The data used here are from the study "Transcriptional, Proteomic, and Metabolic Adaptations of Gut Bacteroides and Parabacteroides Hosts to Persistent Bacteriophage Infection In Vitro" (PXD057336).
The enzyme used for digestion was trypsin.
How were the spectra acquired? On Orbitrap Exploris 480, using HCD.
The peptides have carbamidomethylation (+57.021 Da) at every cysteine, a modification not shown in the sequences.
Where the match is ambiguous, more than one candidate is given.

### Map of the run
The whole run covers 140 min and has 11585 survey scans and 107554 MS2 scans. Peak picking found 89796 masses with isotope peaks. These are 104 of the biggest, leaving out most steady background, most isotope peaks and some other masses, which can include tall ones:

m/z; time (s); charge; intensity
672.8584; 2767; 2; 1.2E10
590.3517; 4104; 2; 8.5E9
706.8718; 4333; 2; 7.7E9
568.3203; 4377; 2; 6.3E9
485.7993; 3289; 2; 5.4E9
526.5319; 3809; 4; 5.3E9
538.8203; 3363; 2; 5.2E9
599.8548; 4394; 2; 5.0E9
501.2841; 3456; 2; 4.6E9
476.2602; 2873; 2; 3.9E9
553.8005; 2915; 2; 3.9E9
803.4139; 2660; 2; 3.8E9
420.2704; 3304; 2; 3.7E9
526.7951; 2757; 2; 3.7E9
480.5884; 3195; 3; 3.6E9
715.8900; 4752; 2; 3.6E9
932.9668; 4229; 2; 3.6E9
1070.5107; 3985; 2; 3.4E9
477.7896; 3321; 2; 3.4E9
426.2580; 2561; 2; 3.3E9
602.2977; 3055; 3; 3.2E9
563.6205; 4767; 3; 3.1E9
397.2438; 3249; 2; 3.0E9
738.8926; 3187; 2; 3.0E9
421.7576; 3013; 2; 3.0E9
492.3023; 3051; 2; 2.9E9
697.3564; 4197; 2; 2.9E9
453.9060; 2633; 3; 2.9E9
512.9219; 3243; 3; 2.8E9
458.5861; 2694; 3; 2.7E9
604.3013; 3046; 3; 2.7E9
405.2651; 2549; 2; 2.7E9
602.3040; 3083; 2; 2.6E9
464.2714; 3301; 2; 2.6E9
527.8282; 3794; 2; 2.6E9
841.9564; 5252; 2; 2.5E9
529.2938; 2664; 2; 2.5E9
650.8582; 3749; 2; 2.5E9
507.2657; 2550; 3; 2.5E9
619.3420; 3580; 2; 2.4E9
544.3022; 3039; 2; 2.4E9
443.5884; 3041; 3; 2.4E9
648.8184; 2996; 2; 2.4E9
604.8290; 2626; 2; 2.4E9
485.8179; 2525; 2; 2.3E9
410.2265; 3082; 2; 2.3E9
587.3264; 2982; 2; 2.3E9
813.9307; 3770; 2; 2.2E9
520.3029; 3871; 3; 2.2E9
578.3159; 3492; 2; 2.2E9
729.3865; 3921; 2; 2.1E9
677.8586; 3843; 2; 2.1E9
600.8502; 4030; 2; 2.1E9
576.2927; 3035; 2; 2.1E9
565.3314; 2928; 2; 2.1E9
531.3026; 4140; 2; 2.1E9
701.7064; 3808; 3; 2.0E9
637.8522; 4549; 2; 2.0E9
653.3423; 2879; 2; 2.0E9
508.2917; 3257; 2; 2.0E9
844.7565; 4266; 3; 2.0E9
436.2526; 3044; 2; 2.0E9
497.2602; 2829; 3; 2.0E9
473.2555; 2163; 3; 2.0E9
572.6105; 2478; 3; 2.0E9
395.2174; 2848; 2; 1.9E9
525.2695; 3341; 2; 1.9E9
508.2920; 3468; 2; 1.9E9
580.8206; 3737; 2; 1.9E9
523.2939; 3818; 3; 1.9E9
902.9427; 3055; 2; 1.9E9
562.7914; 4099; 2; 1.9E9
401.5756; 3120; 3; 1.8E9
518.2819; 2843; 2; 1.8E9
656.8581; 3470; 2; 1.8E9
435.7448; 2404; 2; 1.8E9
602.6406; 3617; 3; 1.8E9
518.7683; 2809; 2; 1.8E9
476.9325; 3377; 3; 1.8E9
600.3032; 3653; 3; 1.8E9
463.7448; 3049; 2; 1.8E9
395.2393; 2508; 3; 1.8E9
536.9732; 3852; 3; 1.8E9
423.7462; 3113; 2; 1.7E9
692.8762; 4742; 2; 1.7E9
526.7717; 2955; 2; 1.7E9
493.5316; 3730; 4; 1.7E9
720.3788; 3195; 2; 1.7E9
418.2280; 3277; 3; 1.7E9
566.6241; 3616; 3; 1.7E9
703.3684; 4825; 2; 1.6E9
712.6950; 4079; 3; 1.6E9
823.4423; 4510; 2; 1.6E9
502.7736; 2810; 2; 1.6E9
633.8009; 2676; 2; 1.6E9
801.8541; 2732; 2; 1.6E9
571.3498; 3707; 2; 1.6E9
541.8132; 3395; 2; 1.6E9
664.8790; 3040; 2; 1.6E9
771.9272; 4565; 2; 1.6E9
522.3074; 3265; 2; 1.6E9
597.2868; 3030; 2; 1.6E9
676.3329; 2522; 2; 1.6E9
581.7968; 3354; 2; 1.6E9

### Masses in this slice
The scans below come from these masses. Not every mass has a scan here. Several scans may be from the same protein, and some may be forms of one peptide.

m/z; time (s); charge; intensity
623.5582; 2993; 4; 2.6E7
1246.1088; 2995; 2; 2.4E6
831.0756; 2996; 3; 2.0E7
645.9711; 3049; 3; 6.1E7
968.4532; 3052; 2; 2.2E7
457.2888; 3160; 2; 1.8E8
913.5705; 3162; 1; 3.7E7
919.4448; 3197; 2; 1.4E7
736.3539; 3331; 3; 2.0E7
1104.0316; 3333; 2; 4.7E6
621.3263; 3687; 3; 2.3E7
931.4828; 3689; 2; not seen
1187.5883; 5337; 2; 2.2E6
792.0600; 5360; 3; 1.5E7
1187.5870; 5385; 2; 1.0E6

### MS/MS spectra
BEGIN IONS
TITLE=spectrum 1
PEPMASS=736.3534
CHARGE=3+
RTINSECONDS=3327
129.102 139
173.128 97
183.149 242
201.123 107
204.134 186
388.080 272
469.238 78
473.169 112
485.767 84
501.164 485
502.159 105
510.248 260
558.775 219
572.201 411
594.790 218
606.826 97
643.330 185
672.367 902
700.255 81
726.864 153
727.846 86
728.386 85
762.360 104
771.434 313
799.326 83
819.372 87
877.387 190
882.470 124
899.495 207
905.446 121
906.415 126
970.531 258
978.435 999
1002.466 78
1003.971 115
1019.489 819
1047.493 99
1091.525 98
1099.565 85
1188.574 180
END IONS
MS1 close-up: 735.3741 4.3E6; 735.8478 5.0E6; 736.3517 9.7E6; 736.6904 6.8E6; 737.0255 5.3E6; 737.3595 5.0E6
Top hit: LSAAGRGEYNPITDNDSELGK
Match confidence: 90%
Not ruled out: none close
Fragment annotation:
204.134,y2 +GK
762.360,y7
877.387,y8 +D
978.435,y9 +T
1091.525,y10 +I
1188.574,y11 +P
594.790,y11++
1003.971,y19++
1047.493,y20++ +S
201.123,b2 +LS
905.446,b9
1019.489,b10 +N
510.248,b10++
558.775,b11++ +P
1002.466,b19++
129.102,y1-H2O
173.128,a2

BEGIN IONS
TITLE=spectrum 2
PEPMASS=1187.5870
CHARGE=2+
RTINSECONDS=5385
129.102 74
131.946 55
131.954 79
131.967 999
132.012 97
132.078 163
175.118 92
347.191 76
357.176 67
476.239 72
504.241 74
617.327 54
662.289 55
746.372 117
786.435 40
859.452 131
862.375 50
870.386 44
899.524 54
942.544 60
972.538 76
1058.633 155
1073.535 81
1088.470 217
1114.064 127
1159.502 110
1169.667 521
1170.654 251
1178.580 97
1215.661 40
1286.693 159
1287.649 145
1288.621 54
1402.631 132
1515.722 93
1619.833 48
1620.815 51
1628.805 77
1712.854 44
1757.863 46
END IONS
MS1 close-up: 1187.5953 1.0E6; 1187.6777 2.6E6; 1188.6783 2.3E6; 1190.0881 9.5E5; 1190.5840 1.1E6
Top hit: LDQFLELIDKAPEAEGEEKAE
Match confidence: 99%
Not ruled out: none close
Fragment annotation:
347.191,y3 +KAE
476.239,y4 +E
662.289,y6 +GE
862.375,y8 +AE
1088.470,y10 +PE
1159.502,y11 +A
1402.631,y13 +DK
1515.722,y14 +I
1628.805,y15 +L
1757.863,y16 +E
1073.535,y19++ +QFL
357.176,b3 +LDQ
504.241,b4 +F
617.327,b5 +L
746.372,b6 +E
859.452,b7 +L
972.538,b8 +I
1215.661,b10 +DK
1286.693,b11 +A
1712.854,b15
1114.064,b20++
1178.580,precursor-H2O++

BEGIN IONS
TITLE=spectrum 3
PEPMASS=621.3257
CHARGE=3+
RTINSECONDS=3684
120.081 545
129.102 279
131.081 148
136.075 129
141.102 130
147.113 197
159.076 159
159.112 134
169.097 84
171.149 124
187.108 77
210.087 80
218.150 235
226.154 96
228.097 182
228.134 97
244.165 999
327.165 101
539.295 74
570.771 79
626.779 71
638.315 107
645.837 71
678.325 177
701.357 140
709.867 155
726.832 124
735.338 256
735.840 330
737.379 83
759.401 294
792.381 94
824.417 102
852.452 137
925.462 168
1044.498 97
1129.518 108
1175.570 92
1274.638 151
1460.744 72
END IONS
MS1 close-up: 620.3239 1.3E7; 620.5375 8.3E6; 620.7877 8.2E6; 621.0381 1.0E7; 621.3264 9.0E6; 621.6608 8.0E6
Top hit: ASSVVQELQNKYGVDPK
Match confidence: 90%
Not ruled out: none close
Fragment annotation:
147.113,y1 +K
244.165,y2 +P
645.837,y11++
709.867,y12++ +Q
759.401,y13++ +V
852.452,y15++ +SV
159.076,b2 +AS
129.102,y1-H2O
226.154,y2-H2O
228.097,b3-H2O
327.165,b4-H2O
925.462,b9-NH3
131.081,a2
159.112,internal-SV-CO
169.097,internal-SV-H2O
187.108,internal-SV
228.134,internal-VQ
136.075,Y immonium
Probably co-isolated: IGM[Oxidation]TSVFSAEGK (2+, m/z 621.80): y6 638.315, y7 737.379, y8 824.417, y11 1129.518

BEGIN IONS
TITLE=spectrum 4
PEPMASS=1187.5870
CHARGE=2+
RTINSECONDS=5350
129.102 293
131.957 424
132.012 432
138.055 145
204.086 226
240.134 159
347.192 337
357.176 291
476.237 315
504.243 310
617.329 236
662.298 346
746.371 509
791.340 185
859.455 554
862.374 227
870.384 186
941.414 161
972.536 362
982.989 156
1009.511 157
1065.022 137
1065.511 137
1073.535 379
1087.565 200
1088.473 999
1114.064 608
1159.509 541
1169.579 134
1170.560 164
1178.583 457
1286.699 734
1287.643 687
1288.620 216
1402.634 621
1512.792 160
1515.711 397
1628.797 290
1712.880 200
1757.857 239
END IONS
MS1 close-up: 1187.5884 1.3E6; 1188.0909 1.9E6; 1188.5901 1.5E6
The same precursor as scan 2. Recurring here: that scan's y8, y10, y11, y13, y14, y15, y16 and y19++.
Top hit: LDQFLELIDKAPEAEGEEKAE
Match confidence: 99%
Not ruled out: none close
Fragment annotation:
347.192,y3 +KAE
476.237,y4 +E
662.298,y6 +GE
791.340,y7 +E
862.374,y8 +A
1088.473,y10 +PE
1159.509,y11 +A
1402.634,y13 +DK
1515.711,y14 +I
1628.797,y15 +L
1757.857,y16 +E
1009.511,y18++ +FL
1073.535,y19++ +Q
357.176,b3 +LDQ
504.243,b4 +F
617.329,b5 +L
746.371,b6 +E
859.455,b7 +L
972.536,b8 +I
1087.565,b9 +D
1286.699,b11 +KA
1512.792,b13 +PE
1712.880,b15 +AE
1114.064,b20++
1065.022,y19-NH3++
1178.583,precursor-H2O++

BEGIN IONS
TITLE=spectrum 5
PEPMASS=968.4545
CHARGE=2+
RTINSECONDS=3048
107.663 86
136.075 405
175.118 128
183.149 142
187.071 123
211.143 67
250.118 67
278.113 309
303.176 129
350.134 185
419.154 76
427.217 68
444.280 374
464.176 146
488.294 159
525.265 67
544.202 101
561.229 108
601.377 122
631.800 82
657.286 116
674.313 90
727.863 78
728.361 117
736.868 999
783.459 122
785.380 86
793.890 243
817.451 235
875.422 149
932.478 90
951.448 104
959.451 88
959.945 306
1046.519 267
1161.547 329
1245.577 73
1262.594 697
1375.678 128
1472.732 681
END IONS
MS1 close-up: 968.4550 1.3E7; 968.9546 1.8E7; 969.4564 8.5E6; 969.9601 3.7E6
Top hit: GEYNPITDNDSELGKQR
Match confidence: 99%
Not ruled out: none close
Fragment annotation:
175.118,y1 +R
303.176,y2 +Q
488.294,y4 +GK
601.377,y5 +L
817.451,y7 +SE
932.478,y8 +D
1046.519,y9 +N
1161.547,y10 +D
1262.594,y11 +T
631.800,y11++
1375.678,y12 +I
1472.732,y13 +P
736.868,y13++
793.890,y14++ +N
875.422,y15++ +Y
187.071,b2 +GE
350.134,b3 +Y
464.176,b4 +N
561.229,b5 +P
674.313,b6 +I
1245.577,y11-NH3
727.863,y13-H2O++
728.361,y13-NH3++
785.380,y14-NH3++
544.202,b5-NH3
657.286,b6-NH3
959.451,precursor-H2O++
959.945,precursor-NH3++
183.149,internal-PI-CO
211.143,internal-PI
250.118,internal-YN-CO
278.113,internal-YN
427.217,internal-PITD
136.075,Y immonium

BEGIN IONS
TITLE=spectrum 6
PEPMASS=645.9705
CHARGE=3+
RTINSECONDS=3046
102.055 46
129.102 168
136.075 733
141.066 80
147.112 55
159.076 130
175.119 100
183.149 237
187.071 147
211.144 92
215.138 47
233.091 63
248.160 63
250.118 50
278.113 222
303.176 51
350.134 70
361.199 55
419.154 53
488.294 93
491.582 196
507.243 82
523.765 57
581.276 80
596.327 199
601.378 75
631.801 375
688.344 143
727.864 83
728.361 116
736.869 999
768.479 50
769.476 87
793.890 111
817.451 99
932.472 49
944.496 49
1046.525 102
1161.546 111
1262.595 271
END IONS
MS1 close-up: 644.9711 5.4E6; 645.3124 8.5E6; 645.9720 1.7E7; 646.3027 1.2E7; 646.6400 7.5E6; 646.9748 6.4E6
The same neutral mass as scan 5, at another charge and at about the same time. Shared peaks include that scan's y7, y8, y9, y10, y11, y11++, y13++ and y14++.
Top hit: GEYNPITDNDSELGKQR
Match confidence: 99%
Not ruled out: none close
Fragment annotation:
175.119,y1 +R
303.176,y2 +Q
488.294,y4 +GK
601.378,y5 +L
817.451,y7 +SE
932.472,y8 +D
1046.525,y9 +N
523.765,y9++
1161.546,y10 +D
581.276,y10++
1262.595,y11 +T
631.801,y11++
688.344,y12++ +I
736.869,y13++ +P
793.890,y14++ +N
187.071,b2 +GE
350.134,b3 +Y
727.864,y13-H2O++
728.361,y13-NH3++
159.076,a2
183.149,internal-PI-CO
211.144,internal-PI
215.138,internal-IT
250.118,internal-YN-CO
278.113,internal-YN
102.055,E immonium
136.075,Y immonium

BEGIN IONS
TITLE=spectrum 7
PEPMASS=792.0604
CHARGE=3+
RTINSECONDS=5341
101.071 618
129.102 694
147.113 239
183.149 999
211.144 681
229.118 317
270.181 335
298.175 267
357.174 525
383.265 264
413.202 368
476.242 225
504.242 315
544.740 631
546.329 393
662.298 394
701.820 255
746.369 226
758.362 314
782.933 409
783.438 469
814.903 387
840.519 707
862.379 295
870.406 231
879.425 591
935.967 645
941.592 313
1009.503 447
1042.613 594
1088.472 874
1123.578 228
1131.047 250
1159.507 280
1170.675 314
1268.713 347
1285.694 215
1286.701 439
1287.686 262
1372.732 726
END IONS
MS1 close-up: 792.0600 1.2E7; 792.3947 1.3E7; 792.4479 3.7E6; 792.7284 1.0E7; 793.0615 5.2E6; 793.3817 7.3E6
The same neutral mass as scan 2, at another charge. Recurring here: that scan's b3, b4, b6, b11, y6, y8, y10 and y11.
Top hit: LDQFLELIDKAPEAEGEEKAE
Match confidence: 99%
Not ruled out: none close
Fragment annotation:
662.298,y6
862.379,y8 +AE
1088.472,y10 +PE
544.740,y10++
1159.507,y11 +A
701.820,y13++ +DK
758.362,y14++ +I
814.903,y15++ +L
879.425,y16++ +E
935.967,y17++ +L
1009.503,y18++ +F
1131.047,y20++ +DQ
229.118,b2 +LD
357.174,b3 +Q
504.242,b4 +F
746.369,b6 +LE
1286.701,b11
101.071,Q immonium

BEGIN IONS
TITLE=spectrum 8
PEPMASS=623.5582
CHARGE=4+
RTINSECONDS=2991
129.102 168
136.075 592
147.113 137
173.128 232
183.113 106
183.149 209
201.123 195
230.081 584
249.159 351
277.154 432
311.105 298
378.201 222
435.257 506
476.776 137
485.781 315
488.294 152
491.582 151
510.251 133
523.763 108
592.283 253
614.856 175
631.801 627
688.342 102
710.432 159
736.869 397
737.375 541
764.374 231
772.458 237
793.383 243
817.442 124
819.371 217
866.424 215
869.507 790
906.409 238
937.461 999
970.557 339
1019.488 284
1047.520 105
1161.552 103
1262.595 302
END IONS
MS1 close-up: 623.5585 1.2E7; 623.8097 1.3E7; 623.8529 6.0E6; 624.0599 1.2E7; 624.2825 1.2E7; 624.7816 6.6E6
Relative to scan 1, this peptide measures about 284.17 Da heavier. The peaks in common include that scan's b2, b10 and b10++. Shifted by that mass, divided by the ion's charge: scan 1's y2 to 488.294 (y4 here), y8 to 1161.552 (y10 here), y9 to 1262.595 (y11 here), y11++ to 736.869 (y13++ here).
Top hit: LSAAGRGEYNPITDNDSELGKQR
Match confidence: 90%
Not ruled out: none close
Fragment annotation:
488.294,y4
523.763,y9++
1161.552,y10 +D
1262.595,y11 +T
631.801,y11++
688.342,y12++ +I
736.869,y13++ +P
491.582,y13+++
764.374,y21+++
793.383,y22+++ +S
201.123,b2 +LS
1019.488,b10
510.251,b10++
866.424,y15-H2O++
183.113,b2-H2O
173.128,a2
136.075,Y immonium
737.375,y13++ 13C
Probably co-isolated: YLTPPSVDVKK (2+, m/z 623.86): y1 147.113, b2 277.154, b3 378.201, y7 772.458, y8 869.507, y9 970.557

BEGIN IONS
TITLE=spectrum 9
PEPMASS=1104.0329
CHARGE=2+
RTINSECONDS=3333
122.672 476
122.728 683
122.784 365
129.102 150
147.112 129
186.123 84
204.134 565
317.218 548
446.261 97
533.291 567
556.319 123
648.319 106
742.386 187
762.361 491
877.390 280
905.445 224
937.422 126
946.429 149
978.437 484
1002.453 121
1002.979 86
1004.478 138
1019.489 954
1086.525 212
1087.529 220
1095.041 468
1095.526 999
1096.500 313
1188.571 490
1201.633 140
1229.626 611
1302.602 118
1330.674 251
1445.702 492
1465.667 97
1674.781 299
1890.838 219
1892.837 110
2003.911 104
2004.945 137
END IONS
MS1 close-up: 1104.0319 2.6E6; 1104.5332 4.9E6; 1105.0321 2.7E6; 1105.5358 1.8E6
Same neutral mass as scan 1, at another charge and at about the same time. Recurring here: scan 1's b9, b10, y2, y7, y8, y9 and y11.
Top hit: LSAAGRGEYNPITDNDSELGK
Match confidence: 99%
Not ruled out: none close
Fragment annotation:
147.112,y1 +K
204.134,y2 +G
317.218,y3 +L
446.261,y4 +E
533.291,y5 +S
648.319,y6 +D
762.361,y7 +N
877.390,y8 +D
978.437,y9 +T
1188.571,y11 +PI
1302.602,y12 +N
1465.667,y13 +Y
556.319,b6
742.386,b8 +GE
905.445,b9 +Y
1019.489,b10 +N
1229.626,b12 +PI
1330.674,b13 +T
1445.702,b14 +D
1674.781,b16 +ND
1890.838,b18 +SE
2003.911,b19 +L
129.102,y1-H2O
186.123,y2-H2O
1201.633,a12
1095.526,precursor-NH3++

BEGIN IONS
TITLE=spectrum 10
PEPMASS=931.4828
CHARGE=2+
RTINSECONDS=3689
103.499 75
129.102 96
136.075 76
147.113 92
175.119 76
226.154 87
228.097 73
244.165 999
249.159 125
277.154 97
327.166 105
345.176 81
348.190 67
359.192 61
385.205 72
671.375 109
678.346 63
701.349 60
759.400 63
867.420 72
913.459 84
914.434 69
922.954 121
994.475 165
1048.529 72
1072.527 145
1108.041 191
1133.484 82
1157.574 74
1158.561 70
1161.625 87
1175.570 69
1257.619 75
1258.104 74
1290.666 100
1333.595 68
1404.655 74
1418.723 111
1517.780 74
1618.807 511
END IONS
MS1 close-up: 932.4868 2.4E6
The same neutral mass as scan 3, at another charge and at about the same time. Shared peaks include that scan's y1, y2 and y13++.
Top hit: ASSVVQELQNKYGVDPK
Match confidence: 99%
Not ruled out: none close
Fragment annotation:
147.113,y1 +K
244.165,y2 +P
359.192,y3 +D
678.346,y6 +YGV
1161.625,y10
1290.666,y11 +E
1418.723,y12 +Q
1517.780,y13 +V
759.400,y13++
345.176,b4
701.349,b7 +VQE
1618.807,b15
129.102,y1-H2O
226.154,y2-H2O
228.097,b3-H2O
327.166,b4-H2O
136.075,Y immonium

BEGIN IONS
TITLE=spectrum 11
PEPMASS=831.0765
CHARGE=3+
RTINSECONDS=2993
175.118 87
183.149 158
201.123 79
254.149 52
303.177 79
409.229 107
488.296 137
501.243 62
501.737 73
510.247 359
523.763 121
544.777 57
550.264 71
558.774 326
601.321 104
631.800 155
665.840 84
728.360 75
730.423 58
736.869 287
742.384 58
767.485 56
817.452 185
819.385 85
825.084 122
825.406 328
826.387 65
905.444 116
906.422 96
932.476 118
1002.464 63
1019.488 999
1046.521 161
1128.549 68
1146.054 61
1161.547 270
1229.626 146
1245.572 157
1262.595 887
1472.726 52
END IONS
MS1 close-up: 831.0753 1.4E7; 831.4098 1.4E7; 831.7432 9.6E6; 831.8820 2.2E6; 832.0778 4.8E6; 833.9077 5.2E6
The same neutral mass as scan 8, at another charge and at about the same time. Shared peaks include that scan's b10, b10++, y4, y9++, y10, y11, y11++ and y13++.
Top hit: LSAAGRGEYNPITDNDSELGKQR
Match confidence: 99%
Not ruled out: none close
Fragment annotation:
175.118,y1 +R
303.177,y2 +Q
488.296,y4 +GK
730.423,y6 +EL
817.452,y7 +S
409.229,y7++
932.476,y8 +D
1046.521,y9 +N
523.763,y9++
1161.547,y10 +D
1262.595,y11 +T
631.800,y11++
1472.726,y13 +PI
736.869,y13++
1146.054,y21++
201.123,b2 +LS
742.384,b8
905.444,b9 +Y
1019.488,b10 +N
510.247,b10++
558.774,b11++ +P
1229.626,b12 +I
665.840,b13++ +T
1002.464,b19++
1245.572,y11-NH3
728.360,y13-NH3++
254.149,b3-H2O
501.243,b10-H2O++
501.737,b10-NH3++
550.264,b11-NH3++
825.406,precursor-NH3+++

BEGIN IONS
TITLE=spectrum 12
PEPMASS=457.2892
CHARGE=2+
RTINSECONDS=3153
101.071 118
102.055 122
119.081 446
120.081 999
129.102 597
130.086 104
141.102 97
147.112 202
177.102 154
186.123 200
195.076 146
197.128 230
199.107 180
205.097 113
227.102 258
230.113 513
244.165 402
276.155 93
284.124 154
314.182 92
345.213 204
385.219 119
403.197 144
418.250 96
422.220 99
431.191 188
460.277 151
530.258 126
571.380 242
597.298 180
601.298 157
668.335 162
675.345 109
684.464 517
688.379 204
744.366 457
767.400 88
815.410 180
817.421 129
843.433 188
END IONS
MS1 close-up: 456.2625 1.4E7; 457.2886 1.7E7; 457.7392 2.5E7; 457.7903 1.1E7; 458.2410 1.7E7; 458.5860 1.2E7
Top hit: TQIIITPK
Match confidence: 99%
Not ruled out: none close
Fragment annotation:
147.112,y1 +K
244.165,y2 +P
345.213,y3 +T
571.380,y5 +II
684.464,y6 +I
230.113,b2 +TQ
129.102,y1-H2O
130.086,y1-NH3
101.071,Q immonium

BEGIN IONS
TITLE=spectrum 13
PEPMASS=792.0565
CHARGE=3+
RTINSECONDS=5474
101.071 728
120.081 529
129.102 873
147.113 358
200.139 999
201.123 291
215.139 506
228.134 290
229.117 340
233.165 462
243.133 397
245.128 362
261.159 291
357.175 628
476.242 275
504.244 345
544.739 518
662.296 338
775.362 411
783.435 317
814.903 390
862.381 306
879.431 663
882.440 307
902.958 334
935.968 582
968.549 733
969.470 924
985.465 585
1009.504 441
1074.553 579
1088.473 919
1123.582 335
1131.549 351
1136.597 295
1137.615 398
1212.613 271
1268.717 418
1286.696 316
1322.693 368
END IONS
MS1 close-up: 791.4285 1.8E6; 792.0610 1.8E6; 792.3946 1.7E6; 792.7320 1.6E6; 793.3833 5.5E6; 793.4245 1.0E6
Same precursor as scan 7, but 2 min later. Recurring here: that scan's y6, y8, y10, y10++, y15++, y16++, y17++ and y18++.
Top hit: LDQFLELIDKAPEAEGEEKAE
Match confidence: 90%
Not ruled out: none close
Fragment annotation:
476.242,y4
662.296,y6 +GE
862.381,y8 +AE
1088.473,y10 +PE
544.739,y10++
814.903,y15++
879.431,y16++ +E
935.968,y17++ +L
1009.504,y18++ +F
229.117,b2 +LD
357.175,b3 +Q
504.244,b4 +F
1286.696,b11
201.123,a2
101.071,Q immonium
120.081,F immonium

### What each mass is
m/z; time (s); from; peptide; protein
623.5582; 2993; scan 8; LSAAGRGEYNPITDNDSELGKQR; OmpA-like domain-containing protein (A0AAQ0LKJ0)
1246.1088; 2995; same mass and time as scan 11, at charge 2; LSAAGRGEYNPITDNDSELGKQR; OmpA-like domain-containing protein (A0AAQ0LKJ0)
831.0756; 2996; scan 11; LSAAGRGEYNPITDNDSELGKQR; OmpA-like domain-containing protein (A0AAQ0LKJ0)
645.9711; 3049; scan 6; GEYNPITDNDSELGKQR; OmpA-like domain-containing protein (A0AAQ0LKJ0)
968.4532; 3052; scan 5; GEYNPITDNDSELGKQR; OmpA-like domain-containing protein (A0AAQ0LKJ0)
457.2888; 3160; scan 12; TQIIITPK; OmpA-like domain-containing protein (A0AAQ0LKJ0)
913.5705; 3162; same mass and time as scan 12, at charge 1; TQIIITPK; OmpA-like domain-containing protein (A0AAQ0LKJ0)
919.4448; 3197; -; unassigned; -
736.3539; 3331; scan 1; LSAAGRGEYNPITDNDSELGK; OmpA-like domain-containing protein (A0AAQ0LKJ0)
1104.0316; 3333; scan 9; LSAAGRGEYNPITDNDSELGK; OmpA-like domain-containing protein (A0AAQ0LKJ0)
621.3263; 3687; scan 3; ASSVVQELQNKYGVDPK; OmpA-like domain-containing protein (A0AAQ0LKJ0)
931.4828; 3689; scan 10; ASSVVQELQNKYGVDPK; OmpA-like domain-containing protein (A0AAQ0LKJ0)
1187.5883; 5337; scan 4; LDQFLELIDKAPEAEGEEKAE; OmpA-like domain-containing protein (A0AAQ0LKJ0)
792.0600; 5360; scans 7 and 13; LDQFLELIDKAPEAEGEEKAE; OmpA-like domain-containing protein (A0AAQ0LKJ0)
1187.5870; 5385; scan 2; LDQFLELIDKAPEAEGEEKAE; OmpA-like domain-containing protein (A0AAQ0LKJ0)

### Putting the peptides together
- Scans 1, 2, 3, 4, 5, 6, 7, 8, 9, 10, 11, 12 and 13: 6 peptides of OmpA-like domain-containing protein (DWX27_17650, A0AAQ0LKJ0, Bacteroides intestinalis). These scans cover residues 227-243, 245-267 and 271-299 of its 299 residues.